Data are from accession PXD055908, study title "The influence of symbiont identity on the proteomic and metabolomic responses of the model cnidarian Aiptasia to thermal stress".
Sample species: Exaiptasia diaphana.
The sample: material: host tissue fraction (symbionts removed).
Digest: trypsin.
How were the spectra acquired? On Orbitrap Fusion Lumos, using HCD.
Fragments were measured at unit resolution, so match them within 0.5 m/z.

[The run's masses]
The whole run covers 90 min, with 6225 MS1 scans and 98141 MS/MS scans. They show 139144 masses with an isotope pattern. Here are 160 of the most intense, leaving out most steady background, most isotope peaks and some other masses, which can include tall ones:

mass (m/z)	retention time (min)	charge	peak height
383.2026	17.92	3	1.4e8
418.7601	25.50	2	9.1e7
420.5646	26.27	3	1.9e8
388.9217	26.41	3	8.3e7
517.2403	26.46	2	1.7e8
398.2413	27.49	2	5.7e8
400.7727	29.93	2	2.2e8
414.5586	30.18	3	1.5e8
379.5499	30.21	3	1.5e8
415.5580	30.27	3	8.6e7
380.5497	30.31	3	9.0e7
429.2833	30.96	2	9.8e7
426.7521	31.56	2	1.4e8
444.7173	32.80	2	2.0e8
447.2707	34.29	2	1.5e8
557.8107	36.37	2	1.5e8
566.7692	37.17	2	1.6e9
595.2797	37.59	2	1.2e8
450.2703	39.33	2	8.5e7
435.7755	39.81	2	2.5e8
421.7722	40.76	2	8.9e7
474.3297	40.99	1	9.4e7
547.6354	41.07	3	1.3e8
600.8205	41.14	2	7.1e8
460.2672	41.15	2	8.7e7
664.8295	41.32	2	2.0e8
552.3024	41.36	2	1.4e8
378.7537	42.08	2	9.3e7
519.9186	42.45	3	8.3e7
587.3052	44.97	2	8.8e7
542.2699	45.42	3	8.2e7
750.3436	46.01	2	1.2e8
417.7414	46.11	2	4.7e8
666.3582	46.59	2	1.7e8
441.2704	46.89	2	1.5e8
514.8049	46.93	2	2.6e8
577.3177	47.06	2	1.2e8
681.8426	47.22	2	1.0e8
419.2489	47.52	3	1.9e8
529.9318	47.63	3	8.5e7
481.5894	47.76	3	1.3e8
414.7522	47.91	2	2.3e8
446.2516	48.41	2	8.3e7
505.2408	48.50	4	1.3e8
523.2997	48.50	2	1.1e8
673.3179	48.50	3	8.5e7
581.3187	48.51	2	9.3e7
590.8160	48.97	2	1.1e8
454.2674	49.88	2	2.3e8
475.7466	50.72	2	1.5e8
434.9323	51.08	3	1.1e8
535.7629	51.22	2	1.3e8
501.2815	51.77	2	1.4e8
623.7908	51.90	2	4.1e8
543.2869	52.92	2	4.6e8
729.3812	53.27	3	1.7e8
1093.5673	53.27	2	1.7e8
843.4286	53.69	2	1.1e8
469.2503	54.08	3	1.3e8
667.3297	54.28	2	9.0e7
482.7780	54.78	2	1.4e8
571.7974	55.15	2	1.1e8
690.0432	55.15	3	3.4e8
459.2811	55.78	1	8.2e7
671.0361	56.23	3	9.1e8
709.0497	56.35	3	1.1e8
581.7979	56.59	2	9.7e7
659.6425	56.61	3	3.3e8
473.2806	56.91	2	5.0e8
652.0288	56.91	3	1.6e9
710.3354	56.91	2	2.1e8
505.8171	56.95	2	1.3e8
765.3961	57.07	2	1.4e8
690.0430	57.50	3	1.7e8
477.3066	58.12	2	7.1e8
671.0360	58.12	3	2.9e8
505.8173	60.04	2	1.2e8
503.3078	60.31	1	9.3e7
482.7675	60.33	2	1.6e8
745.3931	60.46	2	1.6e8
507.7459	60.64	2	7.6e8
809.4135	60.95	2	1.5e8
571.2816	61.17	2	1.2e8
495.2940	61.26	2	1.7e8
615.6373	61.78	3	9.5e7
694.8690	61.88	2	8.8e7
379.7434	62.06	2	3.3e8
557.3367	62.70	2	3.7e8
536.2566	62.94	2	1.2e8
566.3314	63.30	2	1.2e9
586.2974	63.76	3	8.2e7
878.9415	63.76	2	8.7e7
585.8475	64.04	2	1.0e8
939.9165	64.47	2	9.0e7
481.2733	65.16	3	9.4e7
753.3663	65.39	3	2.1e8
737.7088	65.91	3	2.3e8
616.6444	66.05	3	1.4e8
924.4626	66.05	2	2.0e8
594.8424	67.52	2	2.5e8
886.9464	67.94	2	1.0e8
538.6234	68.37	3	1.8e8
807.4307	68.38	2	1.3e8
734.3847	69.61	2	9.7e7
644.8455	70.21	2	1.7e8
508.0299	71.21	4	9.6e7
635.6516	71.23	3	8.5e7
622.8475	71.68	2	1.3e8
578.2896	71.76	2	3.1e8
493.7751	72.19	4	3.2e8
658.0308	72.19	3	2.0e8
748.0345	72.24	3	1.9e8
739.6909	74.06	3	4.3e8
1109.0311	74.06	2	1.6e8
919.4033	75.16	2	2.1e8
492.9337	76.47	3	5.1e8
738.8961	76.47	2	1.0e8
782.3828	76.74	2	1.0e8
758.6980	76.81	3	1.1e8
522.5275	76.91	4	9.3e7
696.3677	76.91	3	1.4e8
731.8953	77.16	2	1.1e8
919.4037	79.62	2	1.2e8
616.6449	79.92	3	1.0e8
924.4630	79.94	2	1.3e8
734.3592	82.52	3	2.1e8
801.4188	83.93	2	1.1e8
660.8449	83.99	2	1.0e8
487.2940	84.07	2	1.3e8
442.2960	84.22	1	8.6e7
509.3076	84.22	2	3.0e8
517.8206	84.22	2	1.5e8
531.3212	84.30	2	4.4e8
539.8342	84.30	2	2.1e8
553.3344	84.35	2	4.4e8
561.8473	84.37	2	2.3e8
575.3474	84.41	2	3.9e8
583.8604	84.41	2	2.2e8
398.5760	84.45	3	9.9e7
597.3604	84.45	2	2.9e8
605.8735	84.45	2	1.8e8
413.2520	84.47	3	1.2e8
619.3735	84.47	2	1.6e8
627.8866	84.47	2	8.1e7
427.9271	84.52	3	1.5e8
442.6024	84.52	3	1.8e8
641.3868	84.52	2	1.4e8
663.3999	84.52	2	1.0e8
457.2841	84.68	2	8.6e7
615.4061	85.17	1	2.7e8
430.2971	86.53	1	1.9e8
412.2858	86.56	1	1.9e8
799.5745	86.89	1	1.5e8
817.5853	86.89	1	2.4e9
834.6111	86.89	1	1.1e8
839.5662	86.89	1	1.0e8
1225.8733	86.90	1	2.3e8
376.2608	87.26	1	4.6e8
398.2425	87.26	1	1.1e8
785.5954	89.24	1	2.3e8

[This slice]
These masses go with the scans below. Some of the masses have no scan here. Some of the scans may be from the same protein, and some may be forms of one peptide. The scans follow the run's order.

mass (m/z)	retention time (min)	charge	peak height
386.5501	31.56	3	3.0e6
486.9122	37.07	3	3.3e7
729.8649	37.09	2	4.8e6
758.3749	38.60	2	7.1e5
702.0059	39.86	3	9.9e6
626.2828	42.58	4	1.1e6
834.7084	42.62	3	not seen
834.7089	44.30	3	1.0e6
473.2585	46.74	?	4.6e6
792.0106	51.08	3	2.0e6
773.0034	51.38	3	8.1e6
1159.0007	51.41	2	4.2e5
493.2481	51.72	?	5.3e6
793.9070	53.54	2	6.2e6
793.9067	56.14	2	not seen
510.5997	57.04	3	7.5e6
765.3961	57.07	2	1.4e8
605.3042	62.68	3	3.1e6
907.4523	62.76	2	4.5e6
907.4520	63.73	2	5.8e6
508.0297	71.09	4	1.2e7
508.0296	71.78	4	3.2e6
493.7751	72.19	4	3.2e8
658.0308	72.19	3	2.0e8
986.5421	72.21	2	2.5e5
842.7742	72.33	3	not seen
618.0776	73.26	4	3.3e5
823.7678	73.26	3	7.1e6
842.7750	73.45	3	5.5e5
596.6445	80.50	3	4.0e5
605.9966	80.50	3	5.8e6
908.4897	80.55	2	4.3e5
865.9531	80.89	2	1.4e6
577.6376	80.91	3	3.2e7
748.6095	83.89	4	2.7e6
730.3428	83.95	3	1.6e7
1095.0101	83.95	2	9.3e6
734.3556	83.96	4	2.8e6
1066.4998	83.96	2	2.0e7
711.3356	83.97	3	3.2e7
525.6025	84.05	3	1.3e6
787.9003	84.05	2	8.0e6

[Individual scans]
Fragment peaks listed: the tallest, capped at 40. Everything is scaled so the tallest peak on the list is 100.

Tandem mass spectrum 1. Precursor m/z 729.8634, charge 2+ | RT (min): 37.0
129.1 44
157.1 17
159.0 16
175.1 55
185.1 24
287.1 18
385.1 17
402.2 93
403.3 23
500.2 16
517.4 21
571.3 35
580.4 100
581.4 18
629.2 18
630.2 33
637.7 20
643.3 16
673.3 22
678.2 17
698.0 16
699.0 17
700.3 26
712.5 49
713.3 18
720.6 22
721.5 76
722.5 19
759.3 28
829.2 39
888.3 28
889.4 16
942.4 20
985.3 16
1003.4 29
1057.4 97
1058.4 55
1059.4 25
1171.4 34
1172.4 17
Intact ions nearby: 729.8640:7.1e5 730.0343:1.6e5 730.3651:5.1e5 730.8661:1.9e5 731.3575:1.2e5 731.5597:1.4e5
Fragment ions: 175.1: y1; 402.2: y3; 630.2: y5; 759.3: y6; 888.3: y7; 1003.4: y8; 580.4: y9²⁺; 637.7: y10²⁺; 673.3: y11²⁺; 185.1: b2; 571.3: b5; 700.3: b6; 829.2: b7; 942.4: b8; 1057.4: b9; 1171.4: b10; 385.1: y3-NH3; 500.2: y4-NH3; 985.3: y8-H2O; 157.1: a2; 720.6: precursor-H2O²⁺; 403.3: y3+i; 889.4: y7+i; 1058.4: b9+i; 1172.4: b10+i
Leading candidate: LADRDEEIDNLR
Conf.: 99%

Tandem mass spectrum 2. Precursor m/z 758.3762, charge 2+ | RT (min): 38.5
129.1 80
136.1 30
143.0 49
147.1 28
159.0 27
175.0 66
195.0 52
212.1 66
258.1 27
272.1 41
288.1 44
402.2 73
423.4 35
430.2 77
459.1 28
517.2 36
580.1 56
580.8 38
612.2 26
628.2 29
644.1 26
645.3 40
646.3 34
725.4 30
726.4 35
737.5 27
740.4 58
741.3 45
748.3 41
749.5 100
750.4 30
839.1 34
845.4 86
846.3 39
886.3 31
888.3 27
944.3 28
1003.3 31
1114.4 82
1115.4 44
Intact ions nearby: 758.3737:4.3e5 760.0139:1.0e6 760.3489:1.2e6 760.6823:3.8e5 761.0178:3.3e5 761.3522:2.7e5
Fragment ions: 175.0: y1; 288.1: y2; 402.2: y3; 517.2: y4; 888.3: y7; 1003.3: y8; 580.1: y9²⁺; 628.2: b5; 886.3: b7; 1114.4: b9; 749.5: precursor-H2O²⁺; 1115.4: b9+i
Leading candidate: LAD(cam)RDEEIDNLR
Conf.: 35%
Also possible: (cam)-LADRDEEIDNLR - 30%

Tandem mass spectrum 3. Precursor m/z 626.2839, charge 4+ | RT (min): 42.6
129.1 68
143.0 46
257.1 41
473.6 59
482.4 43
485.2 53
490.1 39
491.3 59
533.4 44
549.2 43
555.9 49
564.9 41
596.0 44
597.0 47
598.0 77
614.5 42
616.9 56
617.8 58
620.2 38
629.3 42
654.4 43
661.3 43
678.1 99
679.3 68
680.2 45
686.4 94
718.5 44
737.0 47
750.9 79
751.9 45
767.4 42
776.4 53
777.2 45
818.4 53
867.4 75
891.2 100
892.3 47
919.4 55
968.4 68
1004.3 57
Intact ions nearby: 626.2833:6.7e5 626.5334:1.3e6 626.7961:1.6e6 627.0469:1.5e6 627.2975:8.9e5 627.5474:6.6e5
Fragment ions: 549.2: y4; 678.1: y5; 257.1: b2; 129.1: b2²⁺; 533.4: b8²⁺; 598.0: b9²⁺; 654.4: b10²⁺; 555.9: b13³⁺
Leading candidate: KKFE(cam)SDC(cam)IELENNC(cam)ENLM(ox)R
Conf.: 25%
Also possible: KKFESDC(cam)IE(cam)LENNC(cam)ENLM(ox)R - 15%; KKFESD(cam)C(cam)IELENNC(cam)ENLM(ox)R - 15%; KKFESDC(cam)IELE(cam)NNC(cam)ENLM(ox)R - 10%

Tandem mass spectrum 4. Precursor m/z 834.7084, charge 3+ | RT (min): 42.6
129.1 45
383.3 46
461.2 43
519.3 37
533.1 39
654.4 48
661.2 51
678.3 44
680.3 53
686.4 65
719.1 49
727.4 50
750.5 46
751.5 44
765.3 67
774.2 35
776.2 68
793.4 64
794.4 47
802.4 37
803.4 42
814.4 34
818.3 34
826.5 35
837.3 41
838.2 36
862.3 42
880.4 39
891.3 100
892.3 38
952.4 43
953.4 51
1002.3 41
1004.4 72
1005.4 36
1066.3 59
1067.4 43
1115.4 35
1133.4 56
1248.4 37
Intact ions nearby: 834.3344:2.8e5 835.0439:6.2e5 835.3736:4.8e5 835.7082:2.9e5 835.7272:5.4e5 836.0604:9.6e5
Fragment ions: 678.3: y5; 1066.3: y8; 129.1: b2²⁺; 654.4: b10²⁺; 719.1: b11²⁺ or y11²⁺; 776.2: y12²⁺ or b12²⁺; 952.4: y7 or b7; 1067.4: y8+i
Leading candidate: KKFE(cam)SDC(cam)IELENNC(cam)ENLM(ox)R
Conf.: 15%
Also possible: KKFESDC(cam)IELE(cam)NNC(cam)ENLM(ox)R - 5%; KKFESDC(cam)IE(cam)LENNC(cam)ENLM(ox)R - 5%; KKFESD(cam)C(cam)IELENNC(cam)ENLM(ox)R - 5%

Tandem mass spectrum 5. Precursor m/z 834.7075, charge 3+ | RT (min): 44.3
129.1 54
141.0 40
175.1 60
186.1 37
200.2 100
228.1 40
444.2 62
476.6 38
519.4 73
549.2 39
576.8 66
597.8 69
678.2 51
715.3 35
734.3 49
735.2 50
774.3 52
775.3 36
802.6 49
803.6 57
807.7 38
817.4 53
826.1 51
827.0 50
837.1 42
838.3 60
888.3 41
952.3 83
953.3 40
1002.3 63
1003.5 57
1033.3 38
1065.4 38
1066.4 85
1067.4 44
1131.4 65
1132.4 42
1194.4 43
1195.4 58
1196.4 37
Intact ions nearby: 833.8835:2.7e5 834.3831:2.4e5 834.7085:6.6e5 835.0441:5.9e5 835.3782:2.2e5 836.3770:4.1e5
Fragment ions: 175.1: y1; 549.2: y4; 678.2: y5; 838.3: y6; 952.3: y7; 1066.4: y8; 1195.4: y9; 186.1: b1; 1065.4: b8; 1194.4: b9; 597.8: b9²⁺; 774.3: b6-H2O; 476.6: y7²⁺ or b7²⁺; 953.3: y7+i; 1067.4: y8+i; 1196.4: y9+i
Leading candidate: (cam)-KKFESDC(cam)IELENNC(cam)ENLM(ox)R
Conf.: 20%
Also possible: KKFE(cam)SDC(cam)IELENNC(cam)ENLM(ox)R - 15%; KKFESD(cam)C(cam)IELENNC(cam)ENLM(ox)R - 15%; KKFESDC(cam)IE(cam)LENNC(cam)ENLM(ox)R - 10%

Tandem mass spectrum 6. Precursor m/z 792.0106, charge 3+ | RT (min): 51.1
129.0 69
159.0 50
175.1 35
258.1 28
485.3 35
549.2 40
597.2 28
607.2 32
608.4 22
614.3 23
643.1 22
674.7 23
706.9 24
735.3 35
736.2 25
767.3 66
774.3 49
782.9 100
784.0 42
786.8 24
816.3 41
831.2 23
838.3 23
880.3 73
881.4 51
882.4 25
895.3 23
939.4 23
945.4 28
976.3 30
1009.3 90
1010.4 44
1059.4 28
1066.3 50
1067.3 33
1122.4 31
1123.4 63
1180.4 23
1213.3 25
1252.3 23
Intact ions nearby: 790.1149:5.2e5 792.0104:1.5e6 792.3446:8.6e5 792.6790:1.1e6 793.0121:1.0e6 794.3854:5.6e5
Fragment ions: 175.1: y1; 549.2: y4; 735.3: y5; 895.3: y6; 1123.4: y8; 1252.3: y9; 607.2: b5; 767.3: b6; 880.3: b7; 1122.4: b9; 976.3: y15-H2O²⁺; 258.1: b2-H2O; 1009.3: y7 or b8; 881.4: b7+i
Leading candidate: KFESDC(cam)IELENNC(cam)E(cam)NLM(ox)R
Conf.: 65%
Also possible: KFESDC(cam)IELE(cam)NNC(cam)ENLM(ox)R - 5%

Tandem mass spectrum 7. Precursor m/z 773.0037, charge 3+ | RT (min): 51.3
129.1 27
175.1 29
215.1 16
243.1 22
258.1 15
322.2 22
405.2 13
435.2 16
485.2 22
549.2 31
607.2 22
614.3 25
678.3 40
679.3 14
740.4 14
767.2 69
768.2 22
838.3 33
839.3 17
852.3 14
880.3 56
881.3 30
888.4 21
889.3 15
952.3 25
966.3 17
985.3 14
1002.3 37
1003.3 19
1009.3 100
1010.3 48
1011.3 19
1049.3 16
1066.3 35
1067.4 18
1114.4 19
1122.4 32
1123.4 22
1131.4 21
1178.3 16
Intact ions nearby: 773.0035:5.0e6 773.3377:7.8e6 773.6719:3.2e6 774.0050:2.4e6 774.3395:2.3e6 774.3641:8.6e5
Fragment ions: 175.1: y1; 322.2: y2; 435.2: y3; 549.2: y4; 678.3: y5; 838.3: y6; 952.3: y7; 1066.3: y8; 405.2: b3; 607.2: b5; 880.3: b7; 1009.3: b8; 1122.4: b9; 740.4: b12²⁺; 1049.3: y8-NH3; 258.1: b2-H2O; 852.3: a7; 679.3: y5+i; 839.3: y6+i; 881.3: b7+i; 1010.3: b8+i; 1067.4: y8+i; 1123.4: b9+i
Leading candidate: KFESDC(cam)IELENNC(cam)ENLM(ox)R
Conf.: 99%

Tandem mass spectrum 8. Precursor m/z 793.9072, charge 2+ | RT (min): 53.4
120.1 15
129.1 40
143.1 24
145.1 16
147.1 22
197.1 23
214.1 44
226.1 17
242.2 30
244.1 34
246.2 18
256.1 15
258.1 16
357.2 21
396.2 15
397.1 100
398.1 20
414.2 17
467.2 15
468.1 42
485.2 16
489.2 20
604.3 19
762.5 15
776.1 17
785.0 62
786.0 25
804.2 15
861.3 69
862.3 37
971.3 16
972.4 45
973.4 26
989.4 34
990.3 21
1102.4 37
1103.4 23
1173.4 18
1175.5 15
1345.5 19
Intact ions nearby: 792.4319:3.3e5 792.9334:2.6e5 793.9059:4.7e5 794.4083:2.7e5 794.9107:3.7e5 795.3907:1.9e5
Fragment ions: 147.1: y1; 246.2: y2; 489.2: y4; 604.3: y5; 804.2: y7; 861.3: y8; 989.4: y9; 1102.4: y10; 1173.4: y11; 1345.5: y12; 242.2: b2; 414.2: b3; 485.2: b4; 129.1: y1-H2O; 357.2: y3-H2O; 971.3: y9-H2O; 972.4: y9-NH3; 396.2: b3-H2O; 397.1: b3-NH3; 467.2: b4-H2O; 468.1: b4-NH3; 214.1: a2; 785.0: precursor-H2O²⁺; 398.1: b3-NH3+i; 862.3: y8+i; 973.4: y9-NH3+i; 990.3: y9+i; 1103.4: y10+i
Leading candidate: QLD(cam)ALQGSLDNEVK
Conf.: 85%

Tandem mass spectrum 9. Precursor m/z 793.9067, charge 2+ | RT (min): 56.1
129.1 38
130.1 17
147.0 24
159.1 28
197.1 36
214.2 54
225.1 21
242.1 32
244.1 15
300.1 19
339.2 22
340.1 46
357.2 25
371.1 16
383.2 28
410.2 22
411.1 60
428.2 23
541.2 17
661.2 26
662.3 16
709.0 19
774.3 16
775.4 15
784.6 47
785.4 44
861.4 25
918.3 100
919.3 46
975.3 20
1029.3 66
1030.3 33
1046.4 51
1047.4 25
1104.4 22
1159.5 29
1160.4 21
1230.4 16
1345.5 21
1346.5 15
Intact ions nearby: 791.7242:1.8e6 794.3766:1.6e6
Fragment ions: 147.0: y1; 661.2: y5; 774.3: y6; 861.4: y7; 918.3: y8; 1046.4: y9; 1159.5: y10; 1230.4: y11; 1345.5: y12; 242.1: b2; 357.2: b3; 428.2: b4; 541.2: b5; 129.1: y1-H2O; 225.1: b2-NH3; 339.2: b3-H2O; 340.1: b3-NH3; 410.2: b4-H2O; 411.1: b4-NH3; 214.2: a2; 784.6: precursor-H2O²⁺; 919.3: y8+i; 1047.4: y9+i; 1160.4: y10+i; 1346.5: y12+i
Leading candidate: QLDALQGSLDNE(cam)VK
Conf.: 40%
Also possible: QLDALQGSLD(cam)NEVK - 30%

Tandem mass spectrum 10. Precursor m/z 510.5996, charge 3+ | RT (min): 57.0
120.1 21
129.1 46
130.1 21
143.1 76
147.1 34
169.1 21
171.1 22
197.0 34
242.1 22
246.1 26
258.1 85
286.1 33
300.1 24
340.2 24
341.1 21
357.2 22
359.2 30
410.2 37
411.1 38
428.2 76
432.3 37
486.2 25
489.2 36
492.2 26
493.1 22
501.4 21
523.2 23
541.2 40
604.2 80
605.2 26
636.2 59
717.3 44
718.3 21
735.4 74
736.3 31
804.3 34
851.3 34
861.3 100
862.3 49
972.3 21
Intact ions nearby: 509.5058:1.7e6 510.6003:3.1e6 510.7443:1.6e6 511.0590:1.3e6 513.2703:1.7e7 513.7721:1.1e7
Compared with scan 8, this peptide measures about 57.02 Da lighter. Recurring here: scan 8's b2, y1, y2, y4, y5, y7 and y8. Moved by the same mass: that scan's b3 to 357.2, b4 to 428.2.
Fragment ions: 147.1: y1; 246.1: y2; 489.2: y4; 604.2: y5; 717.3: y6; 359.2: y6²⁺; 804.3: y7; 861.3: y8; 242.1: b2; 357.2: b3; 428.2: b4; 541.2: b5; 129.1: y1-H2O; 486.2: y9-H2O²⁺; 340.2: b3-NH3; 410.2: b4-H2O; 411.1: b4-NH3; 523.2: b5-H2O; 605.2: y5+i; 718.3: y6+i; 862.3: y8+i
Leading candidate: QLDALQGSLDNEVK
Conf.: 99%

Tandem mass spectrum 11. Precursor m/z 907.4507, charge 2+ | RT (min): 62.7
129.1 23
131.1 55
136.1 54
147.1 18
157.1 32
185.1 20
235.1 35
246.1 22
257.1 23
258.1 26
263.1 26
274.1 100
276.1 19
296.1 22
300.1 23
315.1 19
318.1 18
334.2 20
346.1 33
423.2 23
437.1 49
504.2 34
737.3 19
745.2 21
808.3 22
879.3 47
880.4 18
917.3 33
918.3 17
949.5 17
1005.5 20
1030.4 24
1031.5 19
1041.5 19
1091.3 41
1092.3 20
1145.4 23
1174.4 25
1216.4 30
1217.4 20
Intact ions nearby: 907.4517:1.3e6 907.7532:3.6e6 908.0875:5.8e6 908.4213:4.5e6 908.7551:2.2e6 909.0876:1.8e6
Fragment ions: none made
Leading candidate: none found

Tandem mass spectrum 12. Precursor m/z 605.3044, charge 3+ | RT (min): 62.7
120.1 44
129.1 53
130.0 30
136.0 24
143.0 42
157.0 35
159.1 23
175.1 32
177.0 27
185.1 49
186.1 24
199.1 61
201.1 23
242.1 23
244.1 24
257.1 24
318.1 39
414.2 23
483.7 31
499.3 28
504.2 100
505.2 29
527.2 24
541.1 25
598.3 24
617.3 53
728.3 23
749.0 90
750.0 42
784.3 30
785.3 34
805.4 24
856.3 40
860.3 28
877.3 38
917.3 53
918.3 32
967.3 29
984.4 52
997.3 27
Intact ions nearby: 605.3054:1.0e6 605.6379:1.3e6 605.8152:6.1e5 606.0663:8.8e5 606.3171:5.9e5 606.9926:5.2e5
Fragment ions: 504.2: y5; 617.3: y6; 860.3: y8; 917.3: y9; 185.1: b2; 499.3: b5; 598.3: b6; 784.3: b8; 129.1: y1-H2O; 244.1: y3-NH3; 728.3: y7-NH3; 157.0: a2; 505.2: y5+i; 918.3: y9+i
Leading candidate: ALQGEVADLGDQLGE(cam)GGK
Conf.: 25%

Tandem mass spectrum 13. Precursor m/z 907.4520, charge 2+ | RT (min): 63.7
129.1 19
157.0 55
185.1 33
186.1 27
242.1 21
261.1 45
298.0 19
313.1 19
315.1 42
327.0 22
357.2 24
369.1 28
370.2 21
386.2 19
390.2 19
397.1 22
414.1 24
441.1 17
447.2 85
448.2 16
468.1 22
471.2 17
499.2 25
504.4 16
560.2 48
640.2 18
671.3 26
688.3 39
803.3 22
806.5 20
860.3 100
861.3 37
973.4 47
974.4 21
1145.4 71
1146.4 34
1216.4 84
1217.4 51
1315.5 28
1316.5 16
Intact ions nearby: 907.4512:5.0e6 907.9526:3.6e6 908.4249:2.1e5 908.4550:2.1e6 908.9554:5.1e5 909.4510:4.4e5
Fragment ions: 261.1: y3; 390.2: y4; 447.2: y5; 560.2: y6; 688.3: y7; 803.3: y8; 860.3: y9; 973.4: y10; 1145.4: y11; 1216.4: y12; 1315.5: y13; 185.1: b2; 313.1: b3; 499.2: b5; 129.1: y1-H2O; 671.3: y7-NH3; 806.5: y16-H2O²⁺; 157.0: a2; 471.2: a5; 448.2: y5+i; 861.3: y9+i; 974.4: y10+i; 1146.4: y11+i; 1217.4: y12+i; 1316.5: y13+i
Leading candidate: ALQGEVAD(cam)LGDQLGEGGK
Conf.: 90%

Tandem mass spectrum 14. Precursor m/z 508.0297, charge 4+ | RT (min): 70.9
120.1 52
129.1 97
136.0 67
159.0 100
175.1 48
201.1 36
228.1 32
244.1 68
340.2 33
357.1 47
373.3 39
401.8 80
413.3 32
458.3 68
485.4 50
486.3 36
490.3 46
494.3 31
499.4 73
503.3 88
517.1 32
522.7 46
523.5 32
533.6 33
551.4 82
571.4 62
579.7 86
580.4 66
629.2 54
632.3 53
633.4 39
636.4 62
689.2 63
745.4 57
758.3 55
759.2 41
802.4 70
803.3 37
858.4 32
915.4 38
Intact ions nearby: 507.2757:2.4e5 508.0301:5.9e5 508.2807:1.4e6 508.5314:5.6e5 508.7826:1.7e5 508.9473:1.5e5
Fragment ions: 175.1: y1; 503.3: y4; 689.2: y5; 802.4: y6; 915.4: y7; 522.7: y8²⁺; 579.7: y9²⁺; 636.4: y10²⁺; 629.2: b6; 758.3: b7 or y12²⁺; 803.3: y6+i
Leading candidate: LKGTNDELNELLE(cam)SLKR
Conf.: 45%
Also possible: LKGTNDELNE(cam)LLESLKR - 15%

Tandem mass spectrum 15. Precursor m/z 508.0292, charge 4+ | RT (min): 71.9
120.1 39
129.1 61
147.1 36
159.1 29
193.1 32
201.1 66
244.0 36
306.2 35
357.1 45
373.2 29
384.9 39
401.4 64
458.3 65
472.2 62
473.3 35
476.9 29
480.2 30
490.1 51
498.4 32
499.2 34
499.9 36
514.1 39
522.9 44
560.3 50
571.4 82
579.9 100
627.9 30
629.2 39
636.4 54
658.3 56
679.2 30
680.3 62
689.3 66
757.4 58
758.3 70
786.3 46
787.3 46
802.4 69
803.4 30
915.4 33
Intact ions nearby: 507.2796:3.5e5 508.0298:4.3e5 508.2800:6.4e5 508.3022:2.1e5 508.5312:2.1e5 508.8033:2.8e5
Fragment ions: 473.3: y3; 560.3: y4; 689.3: y5; 802.4: y6; 915.4: y7; 522.9: y8²⁺; 579.9: y9²⁺; 636.4: y10²⁺; 629.2: b6; 627.9: y10-NH3²⁺; 758.3: b7 or y12²⁺; 803.4: y6+i
Leading candidate: LKGTNDELNELLESLK(cam)R
Conf.: 65%
Also possible: LKGTNDELNELLE(cam)SLKR - 5%

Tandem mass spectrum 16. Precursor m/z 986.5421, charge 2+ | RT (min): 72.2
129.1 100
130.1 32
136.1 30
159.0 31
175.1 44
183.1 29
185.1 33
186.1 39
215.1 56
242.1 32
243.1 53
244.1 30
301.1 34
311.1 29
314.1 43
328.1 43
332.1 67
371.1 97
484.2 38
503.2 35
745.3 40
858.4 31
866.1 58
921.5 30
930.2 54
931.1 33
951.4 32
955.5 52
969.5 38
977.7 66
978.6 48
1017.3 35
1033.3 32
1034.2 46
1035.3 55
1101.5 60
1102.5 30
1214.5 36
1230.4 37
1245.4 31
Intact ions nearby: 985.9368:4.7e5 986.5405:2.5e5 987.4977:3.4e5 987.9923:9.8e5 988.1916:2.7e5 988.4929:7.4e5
Fragment ions: 175.1: y1; 503.2: y4; 745.3: y6; 858.4: y7; 1101.5: y9; 1214.5: y10; 866.1: y15²⁺; 930.2: y16²⁺; 242.1: b2; 977.7: precursor-H2O²⁺; 1102.5: y9+i
Leading candidate: LKGTNDELNELLESLKR
Conf.: 99%

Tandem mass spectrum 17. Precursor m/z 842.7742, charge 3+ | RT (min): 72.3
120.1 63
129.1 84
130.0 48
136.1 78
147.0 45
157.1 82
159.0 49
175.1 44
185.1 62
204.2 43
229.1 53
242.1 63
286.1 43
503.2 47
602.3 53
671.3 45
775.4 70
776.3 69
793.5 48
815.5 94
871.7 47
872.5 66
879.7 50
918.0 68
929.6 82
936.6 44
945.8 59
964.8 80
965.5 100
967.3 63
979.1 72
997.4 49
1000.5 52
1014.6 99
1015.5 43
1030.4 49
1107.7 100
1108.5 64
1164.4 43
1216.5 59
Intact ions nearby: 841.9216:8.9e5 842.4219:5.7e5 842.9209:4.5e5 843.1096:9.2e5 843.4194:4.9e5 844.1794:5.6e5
Fragment ions: 147.0: y1; 204.2: y2; 503.2: y4; 602.3: y5; 1030.4: y10; 1216.5: y12; 815.5: y16²⁺; 871.7: y17²⁺; 929.6: y18²⁺; 964.8: y19²⁺; 1014.6: y20²⁺; 1107.7: y22²⁺; 185.1: b2; 129.1: y1-H2O; 157.1: a2
Leading candidate: ALQGEVADLGDQLGEGGKSVVE(cam)LGK
Conf.: 85%

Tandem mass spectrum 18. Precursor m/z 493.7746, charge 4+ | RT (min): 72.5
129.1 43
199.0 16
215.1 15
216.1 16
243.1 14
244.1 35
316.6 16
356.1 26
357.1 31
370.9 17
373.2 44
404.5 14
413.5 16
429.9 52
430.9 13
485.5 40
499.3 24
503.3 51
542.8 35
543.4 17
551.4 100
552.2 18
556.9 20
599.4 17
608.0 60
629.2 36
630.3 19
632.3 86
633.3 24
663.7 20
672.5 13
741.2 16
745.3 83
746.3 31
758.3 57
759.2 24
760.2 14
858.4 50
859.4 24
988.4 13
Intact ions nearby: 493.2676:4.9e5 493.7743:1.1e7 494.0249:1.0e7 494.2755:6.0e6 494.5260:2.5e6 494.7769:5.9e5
The same neutral mass as scan 16, in a different charge state and at about the same time. The peaks in common include scan 16's y4, y6 and y7.
Fragment ions: 503.3: y4; 632.3: y5; 316.6: y5²⁺; 745.3: y6; 373.2: y6²⁺; 858.4: y7; 429.9: y7²⁺; 551.4: y9²⁺; 608.0: y10²⁺; 672.5: y11²⁺; 629.2: b6; 758.3: b7; 741.2: b7-NH3; 663.7: y11-NH3²⁺ or y11-H2O²⁺; 630.3: b6+i; 633.3: y5+i; 746.3: y6+i; 759.2: b7+i; 859.4: y7+i
Leading candidate: LKGTNDELNELLESLKR
Conf.: 90%

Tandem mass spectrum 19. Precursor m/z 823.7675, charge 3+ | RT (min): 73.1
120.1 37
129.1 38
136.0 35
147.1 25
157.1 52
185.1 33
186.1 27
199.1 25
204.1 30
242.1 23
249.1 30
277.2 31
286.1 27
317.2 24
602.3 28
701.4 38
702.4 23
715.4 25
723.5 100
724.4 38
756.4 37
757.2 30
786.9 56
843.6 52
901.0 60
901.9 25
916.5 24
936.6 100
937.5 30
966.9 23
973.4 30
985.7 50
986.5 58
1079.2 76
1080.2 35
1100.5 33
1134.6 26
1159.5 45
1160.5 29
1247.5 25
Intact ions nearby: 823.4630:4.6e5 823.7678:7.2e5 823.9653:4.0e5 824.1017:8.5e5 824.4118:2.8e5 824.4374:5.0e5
Relative to scan 17, this peptide measures about 57.02 Da lighter. The peaks in common include scan 17's b2, y1 and y2. Moved by the same mass, divided by the ion's charge: scan 17's y10 to 973.4, y12 to 1159.5, y16²⁺ to 786.9, y17²⁺ to 843.6, y18²⁺ to 901.0.
Fragment ions: 147.1: y1; 204.1: y2; 317.2: y3; 916.5: y9; 973.4: y10; 1159.5: y12; 701.4: y14²⁺; 786.9: y16²⁺; 843.6: y17²⁺; 901.0: y18²⁺; 936.6: y19²⁺; 985.7: y20²⁺; 1079.2: y22²⁺; 185.1: b2; 129.1: y1-H2O; 157.1: a2; 1160.5: y12+i
Leading candidate: ALQGEVADLGDQLGEGGKSVVELGK
Conf.: 99%

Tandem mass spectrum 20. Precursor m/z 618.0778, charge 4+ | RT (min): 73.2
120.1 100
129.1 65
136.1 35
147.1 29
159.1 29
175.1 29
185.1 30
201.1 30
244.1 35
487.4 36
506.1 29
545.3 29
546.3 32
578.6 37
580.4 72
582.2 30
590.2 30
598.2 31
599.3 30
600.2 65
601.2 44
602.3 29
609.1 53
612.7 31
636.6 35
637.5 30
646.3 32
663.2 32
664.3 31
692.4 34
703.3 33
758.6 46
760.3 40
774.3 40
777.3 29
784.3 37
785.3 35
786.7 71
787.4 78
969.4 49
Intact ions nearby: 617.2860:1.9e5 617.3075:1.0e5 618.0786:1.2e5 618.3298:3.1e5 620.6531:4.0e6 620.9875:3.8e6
The same neutral mass as scan 19, at another charge and at about the same time. Shared peaks include scan 19's b2, y1 and y16²⁺.
Fragment ions: 147.1: y1; 159.1: y3²⁺; 545.3: y5; 580.4: y12²⁺; 758.6: y15²⁺; 506.1: y15³⁺; 787.4: y16²⁺; 185.1: b2; 598.2: b6; 784.3: b8; 777.3: b16²⁺; 129.1: y1-H2O; 590.2: b12-H2O²⁺
Leading candidate: ALQGEVADLGDQLGEGGKSVVELGK
Conf.: 99%

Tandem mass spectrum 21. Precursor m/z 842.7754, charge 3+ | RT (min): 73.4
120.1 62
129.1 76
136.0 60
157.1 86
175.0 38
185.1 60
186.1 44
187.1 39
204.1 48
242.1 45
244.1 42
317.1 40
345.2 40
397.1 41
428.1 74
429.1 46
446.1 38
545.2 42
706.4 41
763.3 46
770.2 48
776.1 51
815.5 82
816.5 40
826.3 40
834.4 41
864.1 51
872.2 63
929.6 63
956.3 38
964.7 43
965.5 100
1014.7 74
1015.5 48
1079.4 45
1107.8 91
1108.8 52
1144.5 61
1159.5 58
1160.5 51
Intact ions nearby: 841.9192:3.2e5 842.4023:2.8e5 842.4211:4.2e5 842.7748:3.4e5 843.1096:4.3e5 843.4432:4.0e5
Same precursor as scan 17. A modification may sit on another residue here, which would move the fragments between the two sites. The peaks in common include that scan's b2, y2, y16²⁺, y17²⁺, y18²⁺, y20²⁺ and y22²⁺.
Fragment ions: 204.1: y2; 317.1: y3; 446.1: y4; 545.2: y5; 1159.5: y12; 815.5: y16²⁺; 872.2: y17²⁺; 929.6: y18²⁺; 965.5: y19²⁺; 1014.7: y20²⁺; 1079.4: y21²⁺; 1107.8: y22²⁺; 185.1: b2; 834.4: b17²⁺; 129.1: y1-H2O; 157.1: a2; 1160.5: y12+i
Leading candidate: ALQGEVADLGD(cam)QLGEGGKSVVELGK
Conf.: 60%
Also possible: ALQGEVADLGDQLGE(cam)GGKSVVELGK - 5%

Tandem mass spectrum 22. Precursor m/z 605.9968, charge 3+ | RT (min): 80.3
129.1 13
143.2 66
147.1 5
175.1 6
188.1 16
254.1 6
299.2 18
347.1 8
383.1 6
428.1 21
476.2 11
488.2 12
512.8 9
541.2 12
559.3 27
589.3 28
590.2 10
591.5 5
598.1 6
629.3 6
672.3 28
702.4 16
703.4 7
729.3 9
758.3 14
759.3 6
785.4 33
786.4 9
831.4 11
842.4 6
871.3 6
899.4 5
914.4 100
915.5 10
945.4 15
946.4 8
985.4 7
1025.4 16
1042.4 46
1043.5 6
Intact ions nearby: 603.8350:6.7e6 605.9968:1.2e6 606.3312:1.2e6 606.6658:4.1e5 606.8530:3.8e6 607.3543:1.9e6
Relative to scan 18, the neutral mass is about 156.10 Da lighter. Recurring here: that scan's b6 and b7. Moved by the same mass: scan 18's y4 to 347.1 (y3 here), y5 to 476.2 (y4 here), y6 to 589.3 (y5 here), y7 to 702.4 (y6 here).
Fragment ions: 147.1: y1; 347.1: y3; 476.2: y4; 589.3: y5; 702.4: y6; 831.4: y7; 945.4: y8; 299.2: b3; 629.3: b6; 758.3: b7; 871.3: b8; 985.4: b9; 129.1: y1-H2O; 383.1: b4-NH3; 590.2: y5+i; 703.4: y6+i; 946.4: y8+i
Leading candidate: LKGTNDELNELLESLK
Conf.: 99%

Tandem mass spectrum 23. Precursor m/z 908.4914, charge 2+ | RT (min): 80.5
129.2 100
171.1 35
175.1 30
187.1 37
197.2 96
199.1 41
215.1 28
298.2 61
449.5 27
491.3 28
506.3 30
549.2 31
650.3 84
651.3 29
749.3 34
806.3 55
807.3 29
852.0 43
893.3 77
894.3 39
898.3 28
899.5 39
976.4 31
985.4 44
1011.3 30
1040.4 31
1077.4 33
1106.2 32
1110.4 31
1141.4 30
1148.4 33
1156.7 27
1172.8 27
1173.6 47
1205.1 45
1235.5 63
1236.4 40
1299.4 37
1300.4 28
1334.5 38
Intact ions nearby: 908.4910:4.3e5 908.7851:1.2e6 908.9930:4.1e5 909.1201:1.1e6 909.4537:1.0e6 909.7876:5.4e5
Fragment ions: 852.0: y15²⁺; 985.4: b9; 129.2: y1-H2O; 899.5: precursor-H2O²⁺
Leading candidate: LKGTNDELNELLESLK
Conf.: 60%

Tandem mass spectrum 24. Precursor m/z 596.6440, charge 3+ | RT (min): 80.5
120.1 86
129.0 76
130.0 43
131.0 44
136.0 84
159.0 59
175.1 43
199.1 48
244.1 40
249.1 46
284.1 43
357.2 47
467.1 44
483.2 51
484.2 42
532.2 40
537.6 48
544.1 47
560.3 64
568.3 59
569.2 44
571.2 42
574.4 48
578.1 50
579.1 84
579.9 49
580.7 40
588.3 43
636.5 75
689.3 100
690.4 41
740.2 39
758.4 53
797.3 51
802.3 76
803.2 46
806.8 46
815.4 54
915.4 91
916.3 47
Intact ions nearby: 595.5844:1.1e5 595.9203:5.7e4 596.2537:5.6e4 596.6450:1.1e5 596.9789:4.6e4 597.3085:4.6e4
Fragment ions: 175.1: y1; 560.3: y4; 689.3: y5; 802.3: y6; 915.4: y7; 636.5: y10²⁺; 758.4: y12²⁺; 815.4: y13²⁺; 544.1: y13³⁺; 159.0: b2; 131.0: a2; 690.4: y5+i; 803.2: y6+i; 916.3: y7+i
Leading candidate: GTNDELNELLESLK(cam)R
Conf.: 50%
Also possible: GTNDELNELLE(cam)SLKR - 25%

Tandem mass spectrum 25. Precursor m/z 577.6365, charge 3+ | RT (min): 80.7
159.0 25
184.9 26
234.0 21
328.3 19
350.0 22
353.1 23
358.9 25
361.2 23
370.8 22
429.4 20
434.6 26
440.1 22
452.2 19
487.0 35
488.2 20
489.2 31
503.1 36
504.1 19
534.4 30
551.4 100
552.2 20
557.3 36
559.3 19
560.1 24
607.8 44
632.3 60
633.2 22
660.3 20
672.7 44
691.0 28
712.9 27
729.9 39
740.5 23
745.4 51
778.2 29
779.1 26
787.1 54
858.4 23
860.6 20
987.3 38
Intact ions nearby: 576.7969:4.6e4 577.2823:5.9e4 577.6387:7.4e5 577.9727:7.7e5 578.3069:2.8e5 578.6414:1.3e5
Relative to scan 18, the neutral mass is about 241.18 Da lighter. The peaks in common include that scan's y4, y5, y6, y7, y9²⁺, y10²⁺ and y11²⁺.
Fragment ions: 503.1: y4; 632.3: y5; 745.4: y6; 858.4: y7; 551.4: y9²⁺; 607.8: y10²⁺; 672.7: y11²⁺; 729.9: y12²⁺; 487.0: y12³⁺; 787.1: y13²⁺; 159.0: b2; 633.2: y5+i
Leading candidate: GTNDELNELLESLKR
Conf.: 99%

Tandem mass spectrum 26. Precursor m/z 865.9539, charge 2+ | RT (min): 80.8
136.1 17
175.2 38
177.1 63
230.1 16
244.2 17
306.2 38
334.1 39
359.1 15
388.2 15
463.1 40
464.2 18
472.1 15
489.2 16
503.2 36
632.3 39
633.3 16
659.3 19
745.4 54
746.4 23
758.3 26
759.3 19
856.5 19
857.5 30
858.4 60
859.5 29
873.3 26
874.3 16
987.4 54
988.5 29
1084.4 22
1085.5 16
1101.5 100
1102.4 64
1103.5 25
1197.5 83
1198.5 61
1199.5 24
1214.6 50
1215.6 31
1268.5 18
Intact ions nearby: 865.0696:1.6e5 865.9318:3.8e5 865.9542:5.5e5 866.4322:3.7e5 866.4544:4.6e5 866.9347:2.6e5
The same neutral mass as scan 25, at another charge and at about the same time. Recurring here: that scan's y4, y5, y6 and y7.
Fragment ions: 175.2: y1; 503.2: y4; 632.3: y5; 745.4: y6; 858.4: y7; 987.4: y8; 1101.5: y9; 1214.6: y10; 388.2: b4; 873.3: b8; 1084.4: y9-NH3; 489.2: a5; 633.3: y5+i; 746.4: y6+i; 859.5: y7+i; 874.3: b8+i; 988.5: y8+i; 1085.5: y9-NH3+i; 1102.4: y9+i; 1215.6: y10+i
Leading candidate: GTNDELNELLESLKR
Conf.: 99%

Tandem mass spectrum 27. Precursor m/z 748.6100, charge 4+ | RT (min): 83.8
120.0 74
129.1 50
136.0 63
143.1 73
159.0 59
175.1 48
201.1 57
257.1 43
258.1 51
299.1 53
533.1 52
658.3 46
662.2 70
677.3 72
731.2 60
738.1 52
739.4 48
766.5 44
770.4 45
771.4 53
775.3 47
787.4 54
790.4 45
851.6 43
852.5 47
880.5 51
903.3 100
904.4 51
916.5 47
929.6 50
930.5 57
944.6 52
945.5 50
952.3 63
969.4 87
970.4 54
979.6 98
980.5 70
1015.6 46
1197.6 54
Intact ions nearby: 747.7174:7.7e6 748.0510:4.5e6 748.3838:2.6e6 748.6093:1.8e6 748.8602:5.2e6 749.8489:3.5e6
Fragment ions: none made
Leading candidate: not identified

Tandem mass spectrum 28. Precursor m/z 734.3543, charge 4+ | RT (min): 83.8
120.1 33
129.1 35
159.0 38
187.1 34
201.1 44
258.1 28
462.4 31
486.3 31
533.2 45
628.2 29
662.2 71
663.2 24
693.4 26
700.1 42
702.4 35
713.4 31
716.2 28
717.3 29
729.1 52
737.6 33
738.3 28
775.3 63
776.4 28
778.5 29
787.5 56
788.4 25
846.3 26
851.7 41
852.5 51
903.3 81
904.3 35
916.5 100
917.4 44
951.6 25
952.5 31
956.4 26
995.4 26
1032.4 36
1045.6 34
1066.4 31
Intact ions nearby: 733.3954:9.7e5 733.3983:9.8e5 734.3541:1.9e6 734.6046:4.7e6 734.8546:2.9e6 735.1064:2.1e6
Fragment ions: 533.2: y5; 662.2: y6; 775.3: y7; 846.3: y8; 903.3: y9; 1032.4: y10; 1066.4: y20²⁺; 702.4: b11²⁺; 738.3: b12²⁺; 787.5: b13²⁺; 851.7: b14²⁺; 916.5: b15²⁺; 951.6: b16²⁺; 693.4: b11-H2O²⁺; 778.5: b13-H2O²⁺; 129.1: a1; 663.2: y6+i; 776.4: y7+i; 904.3: y9+i
Leading candidate: RLEM(ox)EKEELQTAVEEAEGALEAEEGK
Conf.: 99%

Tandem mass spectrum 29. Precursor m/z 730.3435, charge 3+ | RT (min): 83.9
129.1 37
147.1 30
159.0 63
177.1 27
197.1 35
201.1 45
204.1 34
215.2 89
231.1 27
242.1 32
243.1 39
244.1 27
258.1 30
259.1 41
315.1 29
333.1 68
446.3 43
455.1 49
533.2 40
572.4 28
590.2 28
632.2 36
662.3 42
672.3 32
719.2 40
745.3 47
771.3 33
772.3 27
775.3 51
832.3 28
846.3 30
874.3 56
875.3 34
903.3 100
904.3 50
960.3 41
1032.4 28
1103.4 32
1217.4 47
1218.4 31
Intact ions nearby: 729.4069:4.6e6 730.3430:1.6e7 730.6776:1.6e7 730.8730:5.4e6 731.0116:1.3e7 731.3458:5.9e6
Fragment ions: 147.1: y1; 204.1: y2; 333.1: y3; 533.2: y5; 662.3: y6; 775.3: y7; 846.3: y8; 903.3: y9; 1032.4: y10; 1103.4: y11; 259.1: b2; 771.3: b7; 129.1: y1-H2O; 315.1: y3-H2O; 231.1: a2; 672.3: b6 or b12²⁺; 904.3: y9+i
Leading candidate: EELQTAVEE(cam)AEGALEAEEGK
Conf.: 30%
Also possible: EELQTAVE(cam)EAEGALEAEEGK - 30%

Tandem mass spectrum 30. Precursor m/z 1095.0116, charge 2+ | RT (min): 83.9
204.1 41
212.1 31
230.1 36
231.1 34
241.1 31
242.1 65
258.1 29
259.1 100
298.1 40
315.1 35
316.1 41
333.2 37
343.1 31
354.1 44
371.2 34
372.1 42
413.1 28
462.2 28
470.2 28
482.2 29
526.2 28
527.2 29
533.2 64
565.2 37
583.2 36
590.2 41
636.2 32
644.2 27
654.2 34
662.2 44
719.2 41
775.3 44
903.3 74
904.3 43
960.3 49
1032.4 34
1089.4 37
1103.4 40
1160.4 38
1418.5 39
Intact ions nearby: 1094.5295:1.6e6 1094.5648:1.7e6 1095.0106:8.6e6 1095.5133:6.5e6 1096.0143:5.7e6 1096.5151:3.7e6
Fragment ions: 204.1: y2; 333.2: y3; 462.2: y4; 533.2: y5; 662.2: y6; 775.3: y7; 903.3: y9; 1032.4: y10; 1103.4: y11; 1418.5: y13; 259.1: b2; 372.1: b3; 241.1: b2-H2O; 354.1: b3-H2O; 482.2: b4-H2O; 583.2: b5-H2O; 654.2: b6-H2O; 644.2: a6 or y6-H2O; 904.3: y9+i
Leading candidate: EELQTAVE(cam)EAEGALEAEEGK
Conf.: 20%
Also possible: EELQTAVEE(cam)AEGALEAEEGK - 20%; EELQTAVEEAE(cam)GALEAEEGK - 20%

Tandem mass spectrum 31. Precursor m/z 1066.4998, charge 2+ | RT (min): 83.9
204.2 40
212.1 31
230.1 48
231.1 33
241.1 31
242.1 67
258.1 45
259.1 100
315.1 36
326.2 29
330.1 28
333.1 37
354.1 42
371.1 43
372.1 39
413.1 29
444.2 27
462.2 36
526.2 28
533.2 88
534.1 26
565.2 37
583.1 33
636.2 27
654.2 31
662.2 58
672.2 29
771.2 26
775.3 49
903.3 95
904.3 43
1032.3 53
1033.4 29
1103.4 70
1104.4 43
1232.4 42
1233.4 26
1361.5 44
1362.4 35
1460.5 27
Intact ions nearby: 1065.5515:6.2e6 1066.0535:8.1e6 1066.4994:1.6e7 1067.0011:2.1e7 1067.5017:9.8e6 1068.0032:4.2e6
Compared with scan 28, the neutral mass is about 802.40 Da lighter. Recurring here: that scan's y5, y6, y7, y9 and y10.
Fragment ions: 204.2: y2; 333.1: y3; 462.2: y4; 533.2: y5; 662.2: y6; 775.3: y7; 903.3: y9; 1032.3: y10; 1103.4: y11; 1232.4: y12; 1361.5: y13; 1460.5: y14; 259.1: b2; 672.2: b6; 771.2: b7; 315.1: y3-H2O; 444.2: y4-H2O; 241.1: b2-H2O; 354.1: b3-H2O; 583.1: b5-H2O; 654.2: b6-H2O; 534.1: y5+i; 904.3: y9+i; 1033.4: y10+i; 1104.4: y11+i; 1233.4: y12+i; 1362.4: y13+i
Leading candidate: EELQTAVEEAEGALEAEEGK
Conf.: 99%

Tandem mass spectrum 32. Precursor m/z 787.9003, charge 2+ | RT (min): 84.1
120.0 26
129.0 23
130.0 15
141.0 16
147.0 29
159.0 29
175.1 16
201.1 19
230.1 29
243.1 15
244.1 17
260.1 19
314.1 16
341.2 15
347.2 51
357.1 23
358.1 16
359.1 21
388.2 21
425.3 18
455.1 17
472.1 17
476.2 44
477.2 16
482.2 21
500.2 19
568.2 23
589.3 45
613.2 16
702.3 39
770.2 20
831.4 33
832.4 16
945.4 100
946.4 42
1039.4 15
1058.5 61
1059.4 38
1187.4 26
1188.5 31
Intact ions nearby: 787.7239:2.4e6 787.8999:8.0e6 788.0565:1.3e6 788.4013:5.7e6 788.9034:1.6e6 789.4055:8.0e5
Relative to scan 25, the neutral mass is about 156.10 Da lighter. Shared peaks include that scan's b2. Shifted by that mass: that scan's y4 to 347.2 (y3 here), y5 to 476.2 (y4 here), y6 to 589.3 (y5 here), y7 to 702.3 (y6 here).
Fragment ions: 147.0: y1; 260.1: y2; 347.2: y3; 476.2: y4; 589.3: y5; 702.3: y6; 831.4: y7; 945.4: y8; 1058.5: y9; 1187.4: y10; 159.0: b2; 388.2: b4; 129.0: y1-H2O; 243.1: y2-NH3; 141.0: b2-H2O; 500.2: b5-NH3; 613.2: b6-NH3; 477.2: y4+i; 832.4: y7+i; 946.4: y8+i; 1059.4: y9+i
Leading candidate: GTNDELNELLESLK
Conf.: 99%

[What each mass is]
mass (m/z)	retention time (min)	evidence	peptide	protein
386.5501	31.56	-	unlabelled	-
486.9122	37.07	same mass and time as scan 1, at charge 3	LADRDEEIDNLR	Myosin heavy chain (A0A913XA98)
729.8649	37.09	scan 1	LADRDEEIDNLR	Myosin heavy chain (A0A913XA98)
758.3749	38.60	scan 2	LAD(cam)RDEEIDNLR (only a guess)	Myosin heavy chain (A0A913XA98), if the peptide is right
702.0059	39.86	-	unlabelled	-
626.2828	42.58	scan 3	KKFE(cam)SDC(cam)IELENNC(cam)ENLM(ox)R (only a guess)	Myosin heavy chain (A0A913XA98), if the peptide is right
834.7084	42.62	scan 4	KKFE(cam)SDC(cam)IELENNC(cam)ENLM(ox)R (only a guess)	Myosin heavy chain (A0A913XA98), if the peptide is right
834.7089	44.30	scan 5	(cam)-KKFESDC(cam)IELENNC(cam)ENLM(ox)R (only a guess)	Myosin heavy chain (A0A913XA98), if the peptide is right
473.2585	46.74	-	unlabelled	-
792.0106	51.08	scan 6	KFESDC(cam)IELENNC(cam)E(cam)NLM(ox)R (uncertain)	Myosin heavy chain (A0A913XA98), if the peptide is right
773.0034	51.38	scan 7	KFESDC(cam)IELENNC(cam)ENLM(ox)R	Myosin heavy chain (A0A913XA98)
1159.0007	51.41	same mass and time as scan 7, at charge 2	KFESDC(cam)IELENNC(cam)ENLM(ox)R	Myosin heavy chain (A0A913XA98)
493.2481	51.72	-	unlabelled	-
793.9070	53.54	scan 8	QLD(cam)ALQGSLDNEVK	Myosin heavy chain (A0A913XA98)
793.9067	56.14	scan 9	QLDALQGSLDNE(cam)VK (only a guess)	Myosin heavy chain (A0A913XA98), if the peptide is right
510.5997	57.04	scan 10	QLDALQGSLDNEVK	Myosin heavy chain (A0A913XA98)
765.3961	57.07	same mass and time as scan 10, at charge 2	QLDALQGSLDNEVK	Myosin heavy chain (A0A913XA98)
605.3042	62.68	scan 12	ALQGEVADLGDQLGE(cam)GGK (only a guess)	Myosin heavy chain (A0A913XA98), if the peptide is right
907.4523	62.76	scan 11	unlabelled	-
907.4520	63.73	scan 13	ALQGEVAD(cam)LGDQLGEGGK	Myosin heavy chain (A0A913XA98)
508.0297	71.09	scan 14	LKGTNDELNELLE(cam)SLKR (only a guess)	Myosin heavy chain (A0A913XA98), if the peptide is right
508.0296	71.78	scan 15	LKGTNDELNELLESLK(cam)R (uncertain)	Myosin heavy chain (A0A913XA98), if the peptide is right
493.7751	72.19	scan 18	LKGTNDELNELLESLKR	Myosin heavy chain (A0A913XA98)
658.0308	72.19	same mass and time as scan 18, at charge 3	LKGTNDELNELLESLKR	Myosin heavy chain (A0A913XA98)
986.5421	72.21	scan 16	LKGTNDELNELLESLKR	Myosin heavy chain (A0A913XA98)
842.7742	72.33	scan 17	ALQGEVADLGDQLGEGGKSVVE(cam)LGK	Myosin heavy chain (A0A913XA98)
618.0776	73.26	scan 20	ALQGEVADLGDQLGEGGKSVVELGK	Myosin heavy chain (A0A913XA98)
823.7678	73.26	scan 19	ALQGEVADLGDQLGEGGKSVVELGK	Myosin heavy chain (A0A913XA98)
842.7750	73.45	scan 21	ALQGEVADLGD(cam)QLGEGGKSVVELGK (uncertain)	Myosin heavy chain (A0A913XA98), if the peptide is right
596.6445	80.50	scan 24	GTNDELNELLESLK(cam)R (only a guess)	Myosin heavy chain (A0A913XA98), if the peptide is right
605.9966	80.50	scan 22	LKGTNDELNELLESLK	Myosin heavy chain (A0A913XA98)
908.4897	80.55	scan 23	LKGTNDELNELLESLK (uncertain)	Myosin heavy chain (A0A913XA98), if the peptide is right
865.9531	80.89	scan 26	GTNDELNELLESLKR	Myosin heavy chain (A0A913XA98)
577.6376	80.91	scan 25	GTNDELNELLESLKR	Myosin heavy chain (A0A913XA98)
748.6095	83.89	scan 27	unlabelled	-
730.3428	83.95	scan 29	EELQTAVEE(cam)AEGALEAEEGK (only a guess)	Myosin heavy chain (A0A913XA98), if the peptide is right
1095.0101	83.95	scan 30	EELQTAVE(cam)EAEGALEAEEGK (only a guess)	Myosin heavy chain (A0A913XA98), if the peptide is right
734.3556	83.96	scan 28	RLEM(ox)EKEELQTAVEEAEGALEAEEGK	Myosin heavy chain (A0A913XA98)
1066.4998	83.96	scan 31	EELQTAVEEAEGALEAEEGK	Myosin heavy chain (A0A913XA98)
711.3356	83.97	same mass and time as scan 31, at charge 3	EELQTAVEEAEGALEAEEGK	Myosin heavy chain (A0A913XA98)
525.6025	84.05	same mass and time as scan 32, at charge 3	GTNDELNELLESLK	Myosin heavy chain (A0A913XA98)
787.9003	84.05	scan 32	GTNDELNELLESLK	Myosin heavy chain (A0A913XA98)

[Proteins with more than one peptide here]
- Scans 1, 7, 8, 10, 13, 16, 17, 18, 19, 20, 22, 25, 26, 28, 31 and 32: 11 peptides of Myosin heavy chain (A0A913XA98). These scans cover residues 1470-1486, 1490-1514, 1518-1543, 1562-1573, 1579-1592 and 1603-1620 of its 1944 residues. Scans 2, 3, 4, 5, 6, 9, 12, 14, 15, 21, 23, 24, 29 and 30 may belong here too.